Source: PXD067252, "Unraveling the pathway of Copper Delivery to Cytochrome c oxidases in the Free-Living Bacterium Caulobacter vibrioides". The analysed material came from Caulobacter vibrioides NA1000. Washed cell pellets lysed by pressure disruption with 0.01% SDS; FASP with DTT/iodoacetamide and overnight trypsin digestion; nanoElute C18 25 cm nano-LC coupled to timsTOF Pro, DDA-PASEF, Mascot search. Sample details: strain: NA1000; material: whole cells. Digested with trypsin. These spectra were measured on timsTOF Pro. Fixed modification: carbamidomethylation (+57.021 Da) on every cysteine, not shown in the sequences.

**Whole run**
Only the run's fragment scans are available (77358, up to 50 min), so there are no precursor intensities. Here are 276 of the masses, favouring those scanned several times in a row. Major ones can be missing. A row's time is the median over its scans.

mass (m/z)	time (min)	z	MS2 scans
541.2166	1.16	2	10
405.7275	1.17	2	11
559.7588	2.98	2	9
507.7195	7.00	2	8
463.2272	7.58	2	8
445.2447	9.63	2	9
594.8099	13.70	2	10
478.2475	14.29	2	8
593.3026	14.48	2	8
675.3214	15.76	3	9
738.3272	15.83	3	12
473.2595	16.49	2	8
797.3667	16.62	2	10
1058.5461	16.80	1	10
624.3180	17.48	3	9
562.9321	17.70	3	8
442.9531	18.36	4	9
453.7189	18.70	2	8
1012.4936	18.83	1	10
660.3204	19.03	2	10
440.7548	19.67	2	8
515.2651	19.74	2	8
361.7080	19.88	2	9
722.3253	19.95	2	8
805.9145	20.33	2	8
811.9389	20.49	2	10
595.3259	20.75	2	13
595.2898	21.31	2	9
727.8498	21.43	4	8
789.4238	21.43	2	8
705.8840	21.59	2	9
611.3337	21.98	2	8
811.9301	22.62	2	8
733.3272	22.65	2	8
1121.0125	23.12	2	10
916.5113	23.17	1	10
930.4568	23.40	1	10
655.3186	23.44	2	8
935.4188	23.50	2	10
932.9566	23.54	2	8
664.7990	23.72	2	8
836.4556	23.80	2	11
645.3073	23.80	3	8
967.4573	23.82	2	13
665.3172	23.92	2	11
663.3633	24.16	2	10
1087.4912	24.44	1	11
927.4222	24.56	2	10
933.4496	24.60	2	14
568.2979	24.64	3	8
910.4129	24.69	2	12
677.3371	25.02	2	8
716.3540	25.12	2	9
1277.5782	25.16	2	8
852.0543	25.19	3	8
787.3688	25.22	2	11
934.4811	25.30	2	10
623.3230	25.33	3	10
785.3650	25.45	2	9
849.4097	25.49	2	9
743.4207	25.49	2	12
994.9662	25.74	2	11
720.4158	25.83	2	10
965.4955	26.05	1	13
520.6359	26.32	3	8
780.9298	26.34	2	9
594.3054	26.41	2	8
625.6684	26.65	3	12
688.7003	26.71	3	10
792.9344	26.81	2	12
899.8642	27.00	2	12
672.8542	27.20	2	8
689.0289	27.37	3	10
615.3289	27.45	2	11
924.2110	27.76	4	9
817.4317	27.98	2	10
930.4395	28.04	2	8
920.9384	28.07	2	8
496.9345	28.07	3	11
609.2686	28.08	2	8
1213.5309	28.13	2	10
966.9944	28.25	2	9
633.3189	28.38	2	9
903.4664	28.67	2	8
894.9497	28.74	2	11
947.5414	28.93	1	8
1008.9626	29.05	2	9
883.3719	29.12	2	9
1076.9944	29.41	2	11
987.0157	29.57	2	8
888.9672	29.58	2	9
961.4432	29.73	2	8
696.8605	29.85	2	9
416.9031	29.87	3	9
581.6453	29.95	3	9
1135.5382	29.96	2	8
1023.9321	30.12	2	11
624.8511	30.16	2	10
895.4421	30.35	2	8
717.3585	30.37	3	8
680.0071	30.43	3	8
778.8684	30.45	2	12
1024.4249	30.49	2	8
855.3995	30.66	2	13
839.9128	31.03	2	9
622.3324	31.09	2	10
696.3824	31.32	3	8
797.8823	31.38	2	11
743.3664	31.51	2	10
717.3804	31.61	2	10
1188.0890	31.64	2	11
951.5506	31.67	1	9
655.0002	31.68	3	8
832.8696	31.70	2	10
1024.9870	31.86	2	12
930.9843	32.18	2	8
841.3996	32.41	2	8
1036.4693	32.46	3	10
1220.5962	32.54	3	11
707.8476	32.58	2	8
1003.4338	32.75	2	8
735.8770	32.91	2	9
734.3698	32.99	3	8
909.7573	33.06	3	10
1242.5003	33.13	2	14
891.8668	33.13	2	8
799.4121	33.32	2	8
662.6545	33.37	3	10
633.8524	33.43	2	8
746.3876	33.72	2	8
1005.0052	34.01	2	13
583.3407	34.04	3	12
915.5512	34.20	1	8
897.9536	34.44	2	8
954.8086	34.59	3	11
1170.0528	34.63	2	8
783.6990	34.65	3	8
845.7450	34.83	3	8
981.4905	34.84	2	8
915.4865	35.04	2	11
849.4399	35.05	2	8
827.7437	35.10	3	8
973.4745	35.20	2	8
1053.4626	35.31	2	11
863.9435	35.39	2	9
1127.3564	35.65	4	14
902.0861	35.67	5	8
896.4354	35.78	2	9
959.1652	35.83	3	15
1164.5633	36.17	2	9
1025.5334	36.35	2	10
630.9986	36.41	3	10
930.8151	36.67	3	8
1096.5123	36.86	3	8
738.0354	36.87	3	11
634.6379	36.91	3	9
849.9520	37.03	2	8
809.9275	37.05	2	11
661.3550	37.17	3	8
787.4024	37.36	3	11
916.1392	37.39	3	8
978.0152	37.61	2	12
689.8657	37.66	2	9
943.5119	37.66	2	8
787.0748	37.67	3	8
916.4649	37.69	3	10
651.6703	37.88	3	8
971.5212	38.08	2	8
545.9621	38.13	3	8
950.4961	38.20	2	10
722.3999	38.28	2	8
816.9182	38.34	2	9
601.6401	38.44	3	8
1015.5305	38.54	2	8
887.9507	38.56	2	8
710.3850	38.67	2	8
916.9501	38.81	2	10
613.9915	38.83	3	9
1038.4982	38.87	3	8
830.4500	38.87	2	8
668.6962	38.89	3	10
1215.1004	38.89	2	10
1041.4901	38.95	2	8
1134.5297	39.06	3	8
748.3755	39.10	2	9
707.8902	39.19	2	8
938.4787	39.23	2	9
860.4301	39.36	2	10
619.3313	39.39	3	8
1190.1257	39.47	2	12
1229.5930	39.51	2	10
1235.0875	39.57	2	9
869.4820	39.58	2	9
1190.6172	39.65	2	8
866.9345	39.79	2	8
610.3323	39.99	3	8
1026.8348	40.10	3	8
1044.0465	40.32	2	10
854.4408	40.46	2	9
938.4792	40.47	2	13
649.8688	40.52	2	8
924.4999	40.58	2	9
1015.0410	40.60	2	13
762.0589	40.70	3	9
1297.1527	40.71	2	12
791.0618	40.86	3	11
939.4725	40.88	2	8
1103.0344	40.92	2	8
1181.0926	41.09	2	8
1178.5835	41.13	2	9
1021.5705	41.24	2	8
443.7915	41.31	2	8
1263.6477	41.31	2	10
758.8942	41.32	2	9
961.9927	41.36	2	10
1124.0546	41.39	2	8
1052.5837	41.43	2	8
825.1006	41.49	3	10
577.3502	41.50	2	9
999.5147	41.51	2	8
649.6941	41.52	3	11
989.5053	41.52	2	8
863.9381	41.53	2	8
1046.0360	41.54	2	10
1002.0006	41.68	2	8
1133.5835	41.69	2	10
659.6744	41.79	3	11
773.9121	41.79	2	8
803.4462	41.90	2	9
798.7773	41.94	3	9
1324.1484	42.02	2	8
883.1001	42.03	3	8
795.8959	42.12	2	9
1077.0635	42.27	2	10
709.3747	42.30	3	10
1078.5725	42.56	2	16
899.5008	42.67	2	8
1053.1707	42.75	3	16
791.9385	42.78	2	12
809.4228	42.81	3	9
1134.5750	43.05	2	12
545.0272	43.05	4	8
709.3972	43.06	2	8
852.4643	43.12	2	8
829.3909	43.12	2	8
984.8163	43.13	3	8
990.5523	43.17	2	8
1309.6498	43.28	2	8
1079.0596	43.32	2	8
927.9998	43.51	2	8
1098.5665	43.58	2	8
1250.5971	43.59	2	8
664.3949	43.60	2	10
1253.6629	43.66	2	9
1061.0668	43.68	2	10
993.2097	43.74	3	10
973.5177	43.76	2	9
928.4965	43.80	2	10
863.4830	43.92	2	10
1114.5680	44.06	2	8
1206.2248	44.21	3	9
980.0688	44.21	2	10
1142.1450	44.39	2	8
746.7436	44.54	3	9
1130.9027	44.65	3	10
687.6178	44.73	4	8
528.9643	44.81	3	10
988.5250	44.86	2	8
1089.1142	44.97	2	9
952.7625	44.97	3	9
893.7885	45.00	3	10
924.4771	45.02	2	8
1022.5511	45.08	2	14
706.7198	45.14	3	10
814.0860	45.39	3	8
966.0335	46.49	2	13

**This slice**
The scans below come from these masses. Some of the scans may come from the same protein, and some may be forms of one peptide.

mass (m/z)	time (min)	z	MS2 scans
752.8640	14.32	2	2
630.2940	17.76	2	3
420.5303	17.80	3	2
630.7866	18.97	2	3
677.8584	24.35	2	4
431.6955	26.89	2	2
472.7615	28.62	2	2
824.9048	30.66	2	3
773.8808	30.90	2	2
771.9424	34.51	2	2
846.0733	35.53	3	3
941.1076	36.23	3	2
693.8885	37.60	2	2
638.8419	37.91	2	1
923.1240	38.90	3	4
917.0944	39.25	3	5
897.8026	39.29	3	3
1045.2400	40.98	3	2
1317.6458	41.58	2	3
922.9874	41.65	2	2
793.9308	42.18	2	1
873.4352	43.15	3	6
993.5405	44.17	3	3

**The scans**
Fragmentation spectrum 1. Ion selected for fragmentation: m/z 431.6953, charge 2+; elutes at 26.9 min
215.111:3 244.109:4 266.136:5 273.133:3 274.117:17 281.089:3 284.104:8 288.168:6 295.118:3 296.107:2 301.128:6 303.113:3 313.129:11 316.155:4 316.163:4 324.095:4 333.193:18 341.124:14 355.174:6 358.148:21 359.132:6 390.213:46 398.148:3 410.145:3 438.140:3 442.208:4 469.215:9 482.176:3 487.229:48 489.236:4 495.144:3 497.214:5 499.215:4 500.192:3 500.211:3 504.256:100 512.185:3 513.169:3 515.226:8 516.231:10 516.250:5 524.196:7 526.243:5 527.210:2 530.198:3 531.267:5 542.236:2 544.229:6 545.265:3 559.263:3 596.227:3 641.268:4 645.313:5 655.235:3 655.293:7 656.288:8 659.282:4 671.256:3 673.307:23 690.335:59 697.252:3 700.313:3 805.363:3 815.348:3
Proposed sequence: GDWNGWK - secure
Peak labels:
- GW internal, 244.109
- WN-CO internal, 273.133
- WN internal, 301.128
- y2-NH3, 316.163
- y2, 333.193
- b3-H2O, 341.124
- WNG internal, 358.148
- b3, 359.132
- y3, 390.213
- y4-NH3, 487.229
- y4, 504.256
- b5-H2O, 512.185
- b5-NH3, 513.169
- b5, 530.198
- WNGW internal, 544.229
- y5-NH3, 673.307
- y5, 690.335
- y6, 805.363

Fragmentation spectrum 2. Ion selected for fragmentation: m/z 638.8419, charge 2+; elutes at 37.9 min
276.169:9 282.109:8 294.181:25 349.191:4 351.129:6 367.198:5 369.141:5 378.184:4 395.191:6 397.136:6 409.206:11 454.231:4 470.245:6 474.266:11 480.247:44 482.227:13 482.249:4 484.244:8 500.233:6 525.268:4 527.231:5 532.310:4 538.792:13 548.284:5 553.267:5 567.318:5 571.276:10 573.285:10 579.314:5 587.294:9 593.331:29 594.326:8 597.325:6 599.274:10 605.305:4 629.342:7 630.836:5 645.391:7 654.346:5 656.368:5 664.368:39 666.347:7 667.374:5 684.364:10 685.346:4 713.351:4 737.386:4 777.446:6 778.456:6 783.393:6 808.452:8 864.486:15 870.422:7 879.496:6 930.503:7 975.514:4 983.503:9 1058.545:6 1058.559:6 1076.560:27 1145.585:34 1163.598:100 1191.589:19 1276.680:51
Proposed sequence: ISET[Dehydrated]SLALADFK - favoured; ISE[Dehydrated]TSLALADFK - outside chance
Same sequence; the site is what is uncertain.
Peak labels (first sequence):
- y2-H2O, 276.169
- y2, 294.181
- b4-H2O, 395.191
- y3, 409.206
- y9++, 474.266
- y4, 480.247
- b5-H2O, 482.227
- b5, 500.233
- y10++, 538.792
- y11-H2O++, 573.285
- y5, 593.331
- a7, 656.368
- y6, 664.368
- b7-H2O, 666.347
- b7, 684.364
- y7, 777.446
- y7 M+1, 778.456
- y8, 864.486
- y9-NH3, 930.503
- b10, 983.503
- y10-H2O, 1058.545
- y10, 1076.560
- y11-H2O, 1145.585
- y11, 1163.598
- parent, 1276.680

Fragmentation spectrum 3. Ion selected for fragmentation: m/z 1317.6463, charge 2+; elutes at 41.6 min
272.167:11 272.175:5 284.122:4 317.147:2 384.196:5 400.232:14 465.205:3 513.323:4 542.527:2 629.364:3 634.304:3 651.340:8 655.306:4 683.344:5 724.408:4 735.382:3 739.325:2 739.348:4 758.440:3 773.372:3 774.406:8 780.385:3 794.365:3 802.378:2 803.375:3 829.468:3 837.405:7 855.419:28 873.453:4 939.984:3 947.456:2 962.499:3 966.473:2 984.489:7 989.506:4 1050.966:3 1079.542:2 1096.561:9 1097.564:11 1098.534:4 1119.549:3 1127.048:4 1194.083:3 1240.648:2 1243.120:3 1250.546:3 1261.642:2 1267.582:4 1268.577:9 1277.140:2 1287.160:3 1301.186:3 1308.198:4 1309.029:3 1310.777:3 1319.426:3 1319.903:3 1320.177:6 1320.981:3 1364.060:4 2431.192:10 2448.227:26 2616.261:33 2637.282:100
Proposed sequence: DAPVGTNTVGAISAINDTYM[Oxidation]NLQPR - probable
Peak labels:
- y2, 272.175
- b3, 284.122
- TNT internal, 317.147
- y3, 400.232
- y4, 513.323
- b7, 655.306
- b8-NH3, 739.325
- y6, 774.406
- b9-H2O, 837.405
- b9, 855.419
- y17++, 939.984
- b12-NH3, 1079.542
- b12, 1096.561
- b12 M+1, 1097.564
- y10-NH3, 1250.546
- y10, 1267.582
- y23-NH3, 2431.192
- y23, 2448.227

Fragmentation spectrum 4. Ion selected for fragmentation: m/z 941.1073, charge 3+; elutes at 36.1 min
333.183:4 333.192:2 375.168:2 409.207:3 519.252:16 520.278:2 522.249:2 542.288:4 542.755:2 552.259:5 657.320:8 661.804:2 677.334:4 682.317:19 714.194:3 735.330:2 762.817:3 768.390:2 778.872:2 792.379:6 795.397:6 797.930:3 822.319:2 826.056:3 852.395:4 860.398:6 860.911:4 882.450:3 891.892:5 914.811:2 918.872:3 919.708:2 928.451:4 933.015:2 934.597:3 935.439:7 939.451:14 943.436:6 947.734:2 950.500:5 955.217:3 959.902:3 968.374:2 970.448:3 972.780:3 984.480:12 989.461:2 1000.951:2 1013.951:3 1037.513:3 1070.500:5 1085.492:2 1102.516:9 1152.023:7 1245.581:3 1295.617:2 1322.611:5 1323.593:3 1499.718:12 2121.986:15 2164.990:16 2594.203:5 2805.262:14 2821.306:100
Proposed sequence: NIADKDPPVSSNNFGYYGSLYN[Deamidated]ATGR - probable
Peak labels:
- y3, 333.192
- DPPV internal, 409.207
- y5, 519.252
- b5, 542.288
- y10-H2O++, 542.755
- b6, 657.320
- y12++, 661.804
- y6, 682.317
- y13++, 735.330
- b15++, 778.872
- y7, 795.397
- b16++, 860.398
- parent-NH3+++, 935.439
- y9, 939.451
- b9, 950.500
- b18++, 970.448
- b19++, 1013.951
- b10, 1037.513
- b20++, 1070.500
- y10-NH3, 1085.492
- y10, 1102.516
- b21++, 1152.023
- y12, 1322.611
- b14, 1499.718
- b20-H2O, 2121.986
- y20, 2164.990
- y24, 2594.203
- parent, 2821.306

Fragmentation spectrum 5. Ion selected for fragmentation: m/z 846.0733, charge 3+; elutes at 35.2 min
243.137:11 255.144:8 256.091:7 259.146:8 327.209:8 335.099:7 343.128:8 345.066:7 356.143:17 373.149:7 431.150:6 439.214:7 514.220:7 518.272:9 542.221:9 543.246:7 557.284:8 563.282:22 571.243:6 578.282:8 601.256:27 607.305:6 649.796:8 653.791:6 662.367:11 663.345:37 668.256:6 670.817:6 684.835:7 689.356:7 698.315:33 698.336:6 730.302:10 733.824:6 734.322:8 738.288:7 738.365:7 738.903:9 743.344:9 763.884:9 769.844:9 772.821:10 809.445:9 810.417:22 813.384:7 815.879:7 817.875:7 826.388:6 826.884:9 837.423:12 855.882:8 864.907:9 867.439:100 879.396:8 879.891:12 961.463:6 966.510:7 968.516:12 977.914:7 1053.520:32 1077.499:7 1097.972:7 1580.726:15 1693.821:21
Proposed sequence: SGNDNLKPEEVDNASVGFVYQ[Deamidated]PR - probable
Peak labels:
- y2-NH3, 255.144
- PEE internal, 356.143
- y9-H2O++, 518.272
- b6, 601.256
- b12++, 649.796
- y5, 663.345
- b13-NH3++, 698.315
- b14-NH3++, 733.824
- b14-NH3++ M+1, 734.322
- y6, 810.417
- b16-H2O++, 826.388
- b16-NH3++, 826.884
- y7, 867.439
- y8, 966.510
- y9, 1053.520

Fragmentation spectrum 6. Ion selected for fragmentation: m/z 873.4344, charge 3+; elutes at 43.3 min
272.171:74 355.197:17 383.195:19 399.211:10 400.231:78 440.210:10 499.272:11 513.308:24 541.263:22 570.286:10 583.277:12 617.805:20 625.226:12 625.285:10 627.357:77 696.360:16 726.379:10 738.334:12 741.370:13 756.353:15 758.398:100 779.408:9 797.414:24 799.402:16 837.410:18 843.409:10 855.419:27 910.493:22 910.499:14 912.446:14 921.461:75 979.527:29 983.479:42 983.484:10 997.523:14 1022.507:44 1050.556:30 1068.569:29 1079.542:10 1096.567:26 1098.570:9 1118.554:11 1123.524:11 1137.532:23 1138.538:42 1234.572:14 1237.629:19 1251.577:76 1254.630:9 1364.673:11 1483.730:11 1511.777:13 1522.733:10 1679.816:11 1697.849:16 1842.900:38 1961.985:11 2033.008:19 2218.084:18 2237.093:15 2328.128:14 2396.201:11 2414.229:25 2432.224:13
Against scan 3, this peptide measures about 16.00 Da lighter. Recurring here: that scan's b9, b12, y2 and y3. Moved by the same mass: that scan's y6 to 758.398, y10 to 1251.577, y23 to 2432.224.
Proposed sequence: DAPVGTNTVGAISAINDTYMNLQPR - secure
Peak labels:
- y2, 272.171
- a4, 355.197
- b4, 383.195
- y3, 400.231
- b5, 440.210
- y4, 513.308
- b6, 541.263
- PVGTNT internal, 570.286
- y5, 627.357
- b8-H2O, 738.334
- y6-NH3, 741.370
- b8, 756.353
- y6, 758.398
- b9-H2O, 837.410
- b9, 855.419
- b10, 912.446
- y7, 921.461
- b11, 983.479
- y8, 1022.507
- a12, 1068.569
- b12-NH3, 1079.542
- b12, 1096.567
- y21++, 1118.554
- y9, 1137.532
- y10, 1251.577
- b14, 1254.630
- y11, 1364.673
- y13, 1522.733
- b18-H2O, 1679.816
- b18, 1697.849
- b19-H2O, 1842.900
- y21-H2O, 2218.084
- y23-H2O, 2414.229
- y23, 2432.224

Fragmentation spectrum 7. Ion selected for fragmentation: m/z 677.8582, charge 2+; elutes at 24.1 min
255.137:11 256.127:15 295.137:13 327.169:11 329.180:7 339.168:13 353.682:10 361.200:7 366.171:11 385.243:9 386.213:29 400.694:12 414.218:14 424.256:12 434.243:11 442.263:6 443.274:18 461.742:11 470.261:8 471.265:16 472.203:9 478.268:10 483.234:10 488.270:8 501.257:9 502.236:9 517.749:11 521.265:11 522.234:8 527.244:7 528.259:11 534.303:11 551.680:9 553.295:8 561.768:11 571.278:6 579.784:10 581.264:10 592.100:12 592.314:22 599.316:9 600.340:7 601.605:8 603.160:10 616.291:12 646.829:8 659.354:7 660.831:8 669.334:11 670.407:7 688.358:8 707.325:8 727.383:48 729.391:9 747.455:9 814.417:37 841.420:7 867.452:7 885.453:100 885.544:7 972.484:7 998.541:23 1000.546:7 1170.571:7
Proposed sequence: GPTTLASGAVNPNR - secure
Peak labels:
- b3, 256.127
- LASG internal, 329.180
- b4-H2O, 339.168
- y3, 386.213
- a5, 442.263
- b5, 470.261
- y4-NH3, 483.234
- y12-NH3++, 592.314
- y5, 599.316
- parent-NH3++, 669.334
- y7, 727.383
- y8, 814.417
- y9-H2O, 867.452
- y9, 885.453
- y10, 998.541

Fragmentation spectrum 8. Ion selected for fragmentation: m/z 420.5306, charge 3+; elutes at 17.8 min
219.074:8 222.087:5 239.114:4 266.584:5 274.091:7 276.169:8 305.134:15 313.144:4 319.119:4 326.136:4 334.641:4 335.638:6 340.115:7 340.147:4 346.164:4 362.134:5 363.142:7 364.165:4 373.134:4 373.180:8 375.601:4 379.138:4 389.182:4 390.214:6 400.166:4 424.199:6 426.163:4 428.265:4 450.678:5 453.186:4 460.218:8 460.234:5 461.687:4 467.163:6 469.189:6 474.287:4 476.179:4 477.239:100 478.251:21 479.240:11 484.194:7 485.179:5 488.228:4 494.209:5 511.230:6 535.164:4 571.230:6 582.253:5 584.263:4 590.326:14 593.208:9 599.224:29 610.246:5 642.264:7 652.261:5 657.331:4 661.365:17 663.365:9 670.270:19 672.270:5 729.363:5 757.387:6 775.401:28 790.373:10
Proposed sequence: DMTHNAISNTR - secure
Peak labels:
- TH internal, 239.114
- y2, 276.169
- b6++, 335.638
- y3-NH3, 373.180
- y3, 390.214
- y4-NH3, 460.218
- b4-H2O, 467.163
- y4, 477.239
- b9-NH3++, 484.194
- b4, 485.179
- a5, 571.230
- y5, 590.326
- b5, 599.224
- a6, 642.264
- b6-H2O, 652.261
- y6, 661.365
- b6, 670.270
- y7-H2O, 757.387
- y7, 775.401

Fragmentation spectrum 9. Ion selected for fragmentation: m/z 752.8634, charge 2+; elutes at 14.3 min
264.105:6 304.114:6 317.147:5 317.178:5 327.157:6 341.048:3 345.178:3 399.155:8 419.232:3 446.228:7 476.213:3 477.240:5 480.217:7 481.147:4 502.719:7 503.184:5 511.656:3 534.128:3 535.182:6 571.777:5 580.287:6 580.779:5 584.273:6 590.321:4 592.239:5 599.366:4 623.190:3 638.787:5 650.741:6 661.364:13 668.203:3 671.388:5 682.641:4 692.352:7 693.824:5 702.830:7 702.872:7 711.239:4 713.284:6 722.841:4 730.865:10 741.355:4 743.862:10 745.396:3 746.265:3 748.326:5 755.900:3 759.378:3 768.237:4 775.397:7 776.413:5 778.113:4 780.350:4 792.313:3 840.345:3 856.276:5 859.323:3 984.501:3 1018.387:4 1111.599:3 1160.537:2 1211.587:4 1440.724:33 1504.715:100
Compared with scan 8, this peptide measures about 245.14 Da heavier. Recurring here: scan 8's y4, y5, y6 and y7.
Proposed sequence: TKDM[Oxidation]THNAISNTR - probable
Peak labels:
- a3, 317.178
- b3, 345.178
- y4, 477.240
- y10-H2O++, 571.777
- y10++, 580.779
- y5, 590.321
- y6, 661.364
- y12-NH3++, 693.824
- b6-NH3, 713.284
- parent-H2O++, 743.862
- y7, 775.397
- y10, 1160.537
- parent, 1504.715

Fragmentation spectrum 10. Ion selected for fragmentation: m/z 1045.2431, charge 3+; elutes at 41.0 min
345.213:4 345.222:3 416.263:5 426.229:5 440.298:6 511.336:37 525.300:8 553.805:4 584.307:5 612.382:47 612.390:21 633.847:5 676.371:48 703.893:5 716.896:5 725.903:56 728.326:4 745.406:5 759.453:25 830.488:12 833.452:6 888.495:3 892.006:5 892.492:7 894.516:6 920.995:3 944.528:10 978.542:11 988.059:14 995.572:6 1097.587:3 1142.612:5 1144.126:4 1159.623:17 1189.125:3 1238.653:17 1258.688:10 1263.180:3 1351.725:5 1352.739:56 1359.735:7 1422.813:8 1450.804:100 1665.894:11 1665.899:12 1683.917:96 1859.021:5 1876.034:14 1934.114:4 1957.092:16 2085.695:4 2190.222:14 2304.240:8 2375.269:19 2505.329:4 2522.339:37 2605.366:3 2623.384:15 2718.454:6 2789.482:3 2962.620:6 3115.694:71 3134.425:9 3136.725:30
Proposed sequence: RAVLAPGTQTENLVPVQTVNTNAFPVAGIR - secure
Peak labels:
- y3, 345.222
- y4, 416.263
- b4, 440.298
- b5, 511.336
- PVQTV internal, 525.300
- b11-H2O++, 553.805
- y6, 612.382
- b13++, 676.371
- b14-H2O++, 716.896
- b14++, 725.903
- y7, 759.453
- y8, 830.488
- y16-H2O++, 833.452
- y17++, 892.006
- b9, 894.516
- y9, 944.528
- b10-NH3, 978.542
- b19++, 988.059
- b10, 995.572
- y11-NH3, 1142.612
- y11, 1159.623
- b12, 1238.653
- y12, 1258.688
- b13, 1351.725
- y13, 1359.735
- a14, 1422.813
- b14, 1450.804
- y16-H2O, 1665.899
- y16, 1683.917
- b18-NH3, 1859.021
- b18, 1876.034
- b19-H2O, 1957.092
- b22, 2304.240
- b23, 2375.269
- b24-NH3, 2505.329
- b24, 2522.339
- y25-H2O, 2605.366
- y25, 2623.384
- b26, 2718.454
- b27, 2789.482

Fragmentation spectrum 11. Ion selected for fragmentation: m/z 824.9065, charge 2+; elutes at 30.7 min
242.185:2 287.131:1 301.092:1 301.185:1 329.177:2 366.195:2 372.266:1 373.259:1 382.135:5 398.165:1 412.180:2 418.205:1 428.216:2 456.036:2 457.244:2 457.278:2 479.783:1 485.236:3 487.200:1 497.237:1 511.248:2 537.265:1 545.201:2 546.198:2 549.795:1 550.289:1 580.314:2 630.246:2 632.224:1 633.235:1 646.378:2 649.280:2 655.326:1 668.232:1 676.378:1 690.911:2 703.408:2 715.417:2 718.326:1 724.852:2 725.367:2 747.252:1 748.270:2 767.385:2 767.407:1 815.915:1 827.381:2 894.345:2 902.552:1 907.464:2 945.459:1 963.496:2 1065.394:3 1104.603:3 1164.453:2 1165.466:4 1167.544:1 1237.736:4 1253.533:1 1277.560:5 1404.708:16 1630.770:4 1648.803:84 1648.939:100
Proposed sequence: DEHYSDFGNVLKPK - probable
Peak labels:
- y3, 372.266
- b3, 382.135
- b4, 545.201
- b5, 632.224
- b6, 747.252
- y13++, 767.385
- y8, 902.552
- b9, 1065.394
- y10, 1104.603
- b10, 1164.453
- b11, 1277.560
- y12, 1404.708
- parent, 1648.803

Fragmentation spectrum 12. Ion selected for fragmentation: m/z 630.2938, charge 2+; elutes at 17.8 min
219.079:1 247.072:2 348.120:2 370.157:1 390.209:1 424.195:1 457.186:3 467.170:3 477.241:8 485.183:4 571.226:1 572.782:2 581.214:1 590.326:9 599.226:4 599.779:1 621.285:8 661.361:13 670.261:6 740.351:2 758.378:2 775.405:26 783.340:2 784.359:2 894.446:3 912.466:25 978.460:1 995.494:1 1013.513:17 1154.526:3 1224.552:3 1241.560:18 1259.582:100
Same neutral mass as scan 8, at another charge and at about the same time. Shared peaks include scan 8's b4, b5, b6, y3, y4, y5, y6 and y7.
Proposed sequence: DMTHNAISNTR - secure
Peak labels:
- a2, 219.079
- b2, 247.072
- b3, 348.120
- MTH internal, 370.157
- y3, 390.209
- THNA internal, 424.195
- a4, 457.186
- b4-H2O, 467.170
- y4, 477.241
- b4, 485.183
- a5, 571.226
- y10++, 572.782
- b5-H2O, 581.214
- y5, 590.326
- b5, 599.226
- parent-H2O++, 621.285
- y6, 661.361
- b6, 670.261
- y7-NH3, 758.378
- y7, 775.405
- b7, 783.340
- y8-H2O, 894.446
- y8, 912.466
- y9-H2O, 995.494
- y9, 1013.513
- parent, 1259.582

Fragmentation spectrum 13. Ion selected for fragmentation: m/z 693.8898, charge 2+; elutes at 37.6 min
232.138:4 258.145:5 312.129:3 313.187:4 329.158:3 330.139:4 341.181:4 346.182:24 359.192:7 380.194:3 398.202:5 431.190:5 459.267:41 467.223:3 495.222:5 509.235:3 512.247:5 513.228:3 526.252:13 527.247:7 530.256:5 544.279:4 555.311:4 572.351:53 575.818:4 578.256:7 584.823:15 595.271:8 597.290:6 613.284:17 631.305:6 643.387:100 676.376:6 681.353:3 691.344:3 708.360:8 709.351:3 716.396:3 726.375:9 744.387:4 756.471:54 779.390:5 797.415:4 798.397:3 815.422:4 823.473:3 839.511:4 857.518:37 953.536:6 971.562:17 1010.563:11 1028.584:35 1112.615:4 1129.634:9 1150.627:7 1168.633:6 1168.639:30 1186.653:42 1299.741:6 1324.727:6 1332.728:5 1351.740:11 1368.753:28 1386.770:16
Proposed sequence: SLGTGNTLALLNGR - secure
Peak labels:
- y2, 232.138
- b3, 258.145
- y3-NH3, 329.158
- GTGN internal, 330.139
- b4-H2O, 341.181
- y3, 346.182
- b4, 359.192
- b5-H2O, 398.202
- y4, 459.267
- b6-H2O, 512.247
- b6-NH3, 513.228
- b6, 530.256
- y5, 572.351
- y12-H2O++, 584.823
- b7, 631.305
- y6, 643.387
- a8, 716.396
- b8-H2O, 726.375
- b8, 744.387
- y7, 756.471
- b9-H2O, 797.415
- b9-NH3, 798.397
- b9, 815.422
- y8-H2O, 839.511
- y8, 857.518
- y9, 971.562
- y10-H2O, 1010.563
- y10, 1028.584
- y11, 1129.634
- y12-H2O, 1168.639
- y12, 1186.653
- y13, 1299.741
- parent, 1386.770

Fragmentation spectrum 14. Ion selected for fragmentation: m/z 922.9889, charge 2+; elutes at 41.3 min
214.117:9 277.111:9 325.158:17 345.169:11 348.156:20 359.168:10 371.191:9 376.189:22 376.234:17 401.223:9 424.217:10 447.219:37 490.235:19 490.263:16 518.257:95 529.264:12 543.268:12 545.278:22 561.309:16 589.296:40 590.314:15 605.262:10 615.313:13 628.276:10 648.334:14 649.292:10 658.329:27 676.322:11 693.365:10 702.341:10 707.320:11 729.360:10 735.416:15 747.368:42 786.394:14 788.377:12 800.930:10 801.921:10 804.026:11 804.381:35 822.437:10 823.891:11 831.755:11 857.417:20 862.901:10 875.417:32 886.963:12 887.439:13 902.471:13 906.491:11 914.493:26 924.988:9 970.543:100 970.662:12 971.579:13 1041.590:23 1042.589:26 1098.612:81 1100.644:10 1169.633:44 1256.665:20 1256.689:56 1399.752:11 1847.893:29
Proposed sequence: VFEAAASAGAPLGAAWSIR - secure
Peak labels:
- AAA internal, 214.117
- b3, 376.189
- b4, 447.219
- a5, 490.263
- b5, 518.257
- y4, 561.309
- b6, 589.296
- y5-NH3, 615.313
- a7, 648.334
- b7, 676.322
- b8-H2O, 729.360
- b8, 747.368
- b9, 804.381
- b10-H2O, 857.417
- b10, 875.417
- y9, 970.543
- y10, 1041.590
- y10 M+1, 1042.589
- y11, 1098.612
- y12, 1169.633
- y13, 1256.665

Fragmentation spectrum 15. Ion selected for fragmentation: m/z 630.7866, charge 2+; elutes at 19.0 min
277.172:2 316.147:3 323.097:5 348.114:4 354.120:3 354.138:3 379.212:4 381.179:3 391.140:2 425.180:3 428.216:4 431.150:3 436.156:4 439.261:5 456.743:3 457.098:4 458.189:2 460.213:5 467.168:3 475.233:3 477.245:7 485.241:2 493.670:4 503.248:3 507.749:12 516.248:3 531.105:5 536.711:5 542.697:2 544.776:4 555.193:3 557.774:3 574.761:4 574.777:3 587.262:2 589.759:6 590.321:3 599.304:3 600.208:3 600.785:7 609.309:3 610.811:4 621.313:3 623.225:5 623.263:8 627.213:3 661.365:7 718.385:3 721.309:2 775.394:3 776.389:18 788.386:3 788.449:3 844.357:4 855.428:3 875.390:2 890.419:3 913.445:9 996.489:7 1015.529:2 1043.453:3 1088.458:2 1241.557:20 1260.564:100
Relative to scan 12, the neutral mass is about 0.99 Da heavier. The peaks in common include that scan's y4, y5 and y6. Moved by the same mass: that scan's b5 to 600.208, y7 to 776.389, y8 to 913.445.
Proposed sequence: DMTHN[Deamidated]AISNTR - secure
Peak labels:
- y4-NH3, 460.213
- b4-H2O, 467.168
- y4, 477.245
- y9++, 507.749
- y5, 590.321
- b5, 600.208
- y6, 661.365
- y7, 776.389
- y8, 913.445
- y9-H2O, 996.489
- parent, 1260.564

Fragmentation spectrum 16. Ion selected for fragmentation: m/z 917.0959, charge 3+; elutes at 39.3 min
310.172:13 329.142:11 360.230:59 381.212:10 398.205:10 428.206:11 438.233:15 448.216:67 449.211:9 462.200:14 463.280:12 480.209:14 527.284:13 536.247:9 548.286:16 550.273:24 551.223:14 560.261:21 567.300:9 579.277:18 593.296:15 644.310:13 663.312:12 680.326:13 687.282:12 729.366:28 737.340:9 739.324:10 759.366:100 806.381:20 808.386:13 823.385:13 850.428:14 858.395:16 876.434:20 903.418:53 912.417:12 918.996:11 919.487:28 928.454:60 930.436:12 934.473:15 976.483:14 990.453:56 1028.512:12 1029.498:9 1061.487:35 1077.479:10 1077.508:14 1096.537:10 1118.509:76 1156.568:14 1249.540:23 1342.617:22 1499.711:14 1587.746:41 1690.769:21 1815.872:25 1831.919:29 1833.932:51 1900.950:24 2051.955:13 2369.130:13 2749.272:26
Proposed sequence: YTNTVTGLTYATDVMGASGSPDVSADR - probable
Peak labels:
- y4, 448.216
- b4-H2O, 462.200
- b4, 480.209
- b5, 579.277
- b6, 680.326
- b7, 737.340
- y7, 759.366
- b8, 850.428
- y9, 903.418
- y10, 990.453
- y11, 1061.487
- y22-NH3++, 1077.479
- b10-H2O, 1096.537
- y12, 1118.509
- y13, 1249.540
- parent, 2749.272
Probably co-isolated: VFLMGEEVAQYQGAYK [z=2] - b3 360.230, y3 381.212, y4 438.233, b7 806.381, y8 928.454, b9 976.483, y10 1156.568

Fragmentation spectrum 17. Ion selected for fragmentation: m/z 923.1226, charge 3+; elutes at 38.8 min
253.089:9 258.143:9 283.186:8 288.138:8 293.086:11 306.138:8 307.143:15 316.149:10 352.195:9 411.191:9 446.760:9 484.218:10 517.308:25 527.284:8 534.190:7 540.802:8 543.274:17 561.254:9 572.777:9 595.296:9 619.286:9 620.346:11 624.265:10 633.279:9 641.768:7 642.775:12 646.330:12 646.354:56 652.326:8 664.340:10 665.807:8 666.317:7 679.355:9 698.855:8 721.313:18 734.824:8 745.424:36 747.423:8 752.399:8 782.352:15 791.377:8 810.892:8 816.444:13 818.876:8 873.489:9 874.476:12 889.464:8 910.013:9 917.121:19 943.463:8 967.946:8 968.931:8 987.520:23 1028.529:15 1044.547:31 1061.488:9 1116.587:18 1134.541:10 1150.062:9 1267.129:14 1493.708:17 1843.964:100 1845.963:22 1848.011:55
Proposed sequence: YAAYNQAFHDTLVSAAGNGAVESALAR - probable
Peak labels:
- b3-H2O, 288.138
- VES internal, 316.149
- y5, 517.308
- b11++, 641.768
- y6, 646.354
- y7, 745.424
- b7, 782.352
- b14++, 791.377
- y8, 816.444
- y9, 873.489
- parent-H2O+++, 917.121
- b19-NH3++, 967.946
- y10, 987.520
- y11, 1044.547
- b21++, 1061.488
- y23++, 1150.062
- y25++, 1267.129

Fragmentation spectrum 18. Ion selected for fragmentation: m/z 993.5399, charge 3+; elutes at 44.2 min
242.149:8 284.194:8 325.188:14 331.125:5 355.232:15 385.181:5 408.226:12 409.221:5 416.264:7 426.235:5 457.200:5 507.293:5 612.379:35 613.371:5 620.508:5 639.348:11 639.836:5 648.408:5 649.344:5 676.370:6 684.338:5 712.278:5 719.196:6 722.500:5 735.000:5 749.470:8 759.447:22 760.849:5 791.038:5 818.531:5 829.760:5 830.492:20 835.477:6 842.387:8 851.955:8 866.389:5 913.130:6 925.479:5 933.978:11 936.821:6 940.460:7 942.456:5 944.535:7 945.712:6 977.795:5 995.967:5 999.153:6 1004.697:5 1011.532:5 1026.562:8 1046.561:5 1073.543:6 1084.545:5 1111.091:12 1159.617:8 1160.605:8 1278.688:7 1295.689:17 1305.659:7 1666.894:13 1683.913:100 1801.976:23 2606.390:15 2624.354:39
Against scan 10, this peptide measures about 155.11 Da lighter. The peaks in common include scan 10's y4, y6, y7, y8, y9, y11 and y16. Moved by the same mass: scan 10's b14 to 1295.689 (b13 here).
Proposed sequence: AVLAPGTQTEN[Deamidated]LVPVQTVNTNAFPVAGIR - uncertain; AVLAPGTQ[Deamidated]TENLVPVQTVNTNAFPVAGIR - outside chance
Same sequence; the site is what is uncertain.
Peak labels (first sequence):
- AGI internal, 242.149
- b3, 284.194
- PVQ internal, 325.188
- b4, 355.232
- y4, 416.264
- PVQT internal, 426.235
- y6, 612.379
- PVQTVN internal, 639.348
- y7, 759.447
- y8, 830.492
- y9, 944.535
- y11, 1159.617
- b13, 1295.689
- y16-NH3, 1666.894
- y16, 1683.913
- b18-H2O, 1801.976
- y25, 2624.354

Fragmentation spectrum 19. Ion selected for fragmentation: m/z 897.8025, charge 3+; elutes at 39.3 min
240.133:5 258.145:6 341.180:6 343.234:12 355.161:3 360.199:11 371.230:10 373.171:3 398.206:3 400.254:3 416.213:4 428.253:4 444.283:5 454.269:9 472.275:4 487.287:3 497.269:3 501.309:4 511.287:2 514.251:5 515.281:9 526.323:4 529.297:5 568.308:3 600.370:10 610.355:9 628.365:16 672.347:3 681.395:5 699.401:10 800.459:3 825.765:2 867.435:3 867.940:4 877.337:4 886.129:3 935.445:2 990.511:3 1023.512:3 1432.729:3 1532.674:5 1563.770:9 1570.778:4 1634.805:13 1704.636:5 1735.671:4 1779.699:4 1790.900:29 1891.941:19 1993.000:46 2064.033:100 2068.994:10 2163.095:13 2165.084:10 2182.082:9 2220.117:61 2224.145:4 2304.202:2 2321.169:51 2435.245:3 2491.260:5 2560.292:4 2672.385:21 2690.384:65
Proposed sequence: LSGLTGVATTGVAMNITNYRPVDAGGR - secure
Peak labels:
- b3-H2O, 240.133
- b3, 258.145
- a4, 343.234
- y4, 360.199
- b4, 371.230
- a5, 444.283
- b5-H2O, 454.269
- b5, 472.275
- b6-H2O, 511.287
- b6, 529.297
- a7, 600.370
- b7-H2O, 610.355
- b7, 628.365
- b8-H2O, 681.395
- b8, 699.401
- b9, 800.459
- y16++, 867.435
- y16++ M+1, 867.940
- y9, 990.511
- y20-H2O++, 1023.512
- y13, 1432.729
- y14, 1563.770
- y15, 1634.805
- y17, 1790.900
- y18, 1891.941
- y19, 1993.000
- y20, 2064.033
- y21, 2163.095
- y22, 2220.117
- y23, 2321.169
- y25, 2491.260
- y26-H2O, 2560.292

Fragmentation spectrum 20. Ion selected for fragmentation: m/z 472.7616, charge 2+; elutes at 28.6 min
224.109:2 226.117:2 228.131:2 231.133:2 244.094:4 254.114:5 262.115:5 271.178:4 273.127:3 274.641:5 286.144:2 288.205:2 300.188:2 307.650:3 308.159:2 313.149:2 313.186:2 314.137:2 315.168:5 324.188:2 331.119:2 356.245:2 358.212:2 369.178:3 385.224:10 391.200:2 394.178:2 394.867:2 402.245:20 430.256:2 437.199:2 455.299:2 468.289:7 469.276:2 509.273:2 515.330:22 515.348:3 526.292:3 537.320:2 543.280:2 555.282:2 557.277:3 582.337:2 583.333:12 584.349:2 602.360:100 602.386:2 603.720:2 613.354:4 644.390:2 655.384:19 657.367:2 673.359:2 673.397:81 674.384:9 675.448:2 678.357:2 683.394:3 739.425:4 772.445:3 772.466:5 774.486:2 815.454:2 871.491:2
Proposed sequence: GDVASLNLR - secure
Peak labels:
- b3-H2O, 254.114
- y2-NH3, 271.178
- y2, 288.205
- SLN internal, 315.168
- y3, 402.245
- y4, 515.330
- b6, 543.280
- y5-H2O, 584.349
- y5, 602.360
- y6-H2O, 655.384
- y6, 673.397
- y7, 772.466

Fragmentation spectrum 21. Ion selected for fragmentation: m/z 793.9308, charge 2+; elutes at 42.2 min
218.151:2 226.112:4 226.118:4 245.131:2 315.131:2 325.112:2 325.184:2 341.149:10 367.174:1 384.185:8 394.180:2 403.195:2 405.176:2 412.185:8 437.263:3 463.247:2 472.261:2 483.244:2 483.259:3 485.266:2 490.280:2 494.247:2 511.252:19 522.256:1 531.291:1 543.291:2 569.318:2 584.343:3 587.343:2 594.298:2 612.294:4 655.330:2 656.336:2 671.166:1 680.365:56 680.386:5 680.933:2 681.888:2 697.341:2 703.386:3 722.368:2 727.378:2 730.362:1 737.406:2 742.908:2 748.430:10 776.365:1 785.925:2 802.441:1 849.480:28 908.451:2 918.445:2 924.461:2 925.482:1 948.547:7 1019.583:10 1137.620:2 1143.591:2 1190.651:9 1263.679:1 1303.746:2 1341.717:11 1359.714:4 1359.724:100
Proposed sequence: NIPAGDAVTALQAFAK - probable
Peak labels:
- y2, 218.151
- PAG internal, 226.118
- AGDA internal, 315.131
- b3, 325.184
- PAGDAV internal, 511.252
- y14++, 680.365
- y7, 748.430
- y8, 849.480
- y9, 948.547
- y10, 1019.583
- y14-H2O, 1341.717
- y14, 1359.724

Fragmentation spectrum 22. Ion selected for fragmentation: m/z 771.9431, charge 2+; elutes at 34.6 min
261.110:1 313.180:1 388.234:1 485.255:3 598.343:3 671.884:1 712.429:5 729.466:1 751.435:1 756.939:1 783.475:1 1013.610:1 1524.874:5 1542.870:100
Proposed sequence: SLGTGNTLALLNGRR - uncertain
Peak labels:
- y3, 388.234
- y4-NH3, 485.255
- y5-NH3, 598.343
- y13++, 671.884
- y9, 1013.610
- parent, 1542.870

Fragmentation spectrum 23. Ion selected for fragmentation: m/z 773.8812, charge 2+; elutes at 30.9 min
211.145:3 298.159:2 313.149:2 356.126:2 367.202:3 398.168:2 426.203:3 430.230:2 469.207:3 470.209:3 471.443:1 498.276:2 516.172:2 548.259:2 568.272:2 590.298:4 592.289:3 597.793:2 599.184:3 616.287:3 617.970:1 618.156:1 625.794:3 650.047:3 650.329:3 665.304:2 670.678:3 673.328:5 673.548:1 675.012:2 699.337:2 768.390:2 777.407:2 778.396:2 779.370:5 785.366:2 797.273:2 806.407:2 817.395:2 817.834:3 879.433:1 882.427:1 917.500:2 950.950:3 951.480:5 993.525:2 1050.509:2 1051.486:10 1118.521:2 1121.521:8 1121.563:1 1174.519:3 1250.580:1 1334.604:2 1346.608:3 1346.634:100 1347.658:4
Proposed sequence: none found

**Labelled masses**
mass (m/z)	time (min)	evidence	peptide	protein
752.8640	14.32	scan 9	TKDM[Oxidation]THNAISNTR	TonB-dependent outer membrane receptor (A0A0H3C8G9)
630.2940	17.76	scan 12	DMTHNAISNTR	TonB-dependent outer membrane receptor (A0A0H3C8G9)
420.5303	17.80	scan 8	DMTHNAISNTR	TonB-dependent outer membrane receptor (A0A0H3C8G9)
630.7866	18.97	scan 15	DMTHN[Deamidated]AISNTR	TonB-dependent outer membrane receptor (A0A0H3C8G9)
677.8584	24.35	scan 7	GPTTLASGAVNPNR	TonB-dependent outer membrane receptor (A0A0H3C8G9)
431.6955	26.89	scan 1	GDWNGWK	TonB-dependent outer membrane receptor (A0A0H3C8G9)
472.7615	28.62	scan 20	GDVASLNLR	TonB-dependent outer membrane receptor (A0A0H3C8G9)
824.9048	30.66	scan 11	DEHYSDFGNVLKPK	TonB-dependent outer membrane receptor (A0A0H3C8G9)
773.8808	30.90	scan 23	unknown	-
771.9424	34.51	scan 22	SLGTGNTLALLNGRR (uncertain)	TonB-dependent outer membrane receptor (A0A0H3C8G9), if the peptide is right
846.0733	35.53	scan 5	SGNDNLKPEEVDNASVGFVYQ[Deamidated]PR	TonB-dependent outer membrane receptor (A0A0H3C8G9)
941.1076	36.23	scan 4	NIADKDPPVSSNNFGYYGSLYN[Deamidated]ATGR	TonB-dependent outer membrane receptor (A0A0H3C8G9)
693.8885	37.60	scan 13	SLGTGNTLALLNGR	TonB-dependent outer membrane receptor (A0A0H3C8G9)
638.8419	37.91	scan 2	ISET[Dehydrated]SLALADFK (site uncertain)	TonB-dependent outer membrane receptor (A0A0H3C8G9)
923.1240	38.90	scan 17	YAAYNQAFHDTLVSAAGNGAVESALAR	vanR
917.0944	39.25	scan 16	YTNTVTGLTYATDVMGASGSPDVSADR	TonB-dependent outer membrane receptor (A0A0H3C8G9)
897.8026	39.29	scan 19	LSGLTGVATTGVAMNITNYRPVDAGGR	TonB-dependent outer membrane receptor (A0A0H3C8G9)
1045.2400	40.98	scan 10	RAVLAPGTQTENLVPVQTVNTNAFPVAGIR	TonB-dependent outer membrane receptor (A0A0H3C8G9)
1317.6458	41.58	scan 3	DAPVGTNTVGAISAINDTYM[Oxidation]NLQPR	TonB-dependent outer membrane receptor (A0A0H3C8G9)
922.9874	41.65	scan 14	VFEAAASAGAPLGAAWSIR	vanR
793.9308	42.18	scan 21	NIPAGDAVTALQAFAK	TonB-dependent outer membrane receptor (A0A0H3C8G9)
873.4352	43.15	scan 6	DAPVGTNTVGAISAINDTYMNLQPR	TonB-dependent outer membrane receptor (A0A0H3C8G9)
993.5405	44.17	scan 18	AVLAPGTQTEN[Deamidated]LVPVQTVNTNAFPVAGIR (uncertain)	TonB-dependent outer membrane receptor (A0A0H3C8G9), if the peptide is right

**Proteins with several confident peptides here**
- Scans 1, 2, 3, 4, 5, 6, 7, 8, 9, 10, 11, 12, 13, 15, 16, 19, 20 and 21: 15 peptides of TonB-dependent outer membrane receptor (CCNA_01034, A0A0H3C8G9). These scans cover residues 37-52, 195-247, 493-533, 550-556, 568-580, 627-638, 679-705, 739-752, 818-840, 892-916 and 1059-1084 of its 1094 residues. Scans 18 and 22 may belong here too.
- Scans 14 and 17: 2 peptides of Transcriptional regulator vanR (vanR, A0A0H3C9V9). These scans cover residues 133-159 and 224-242 of its 244 residues.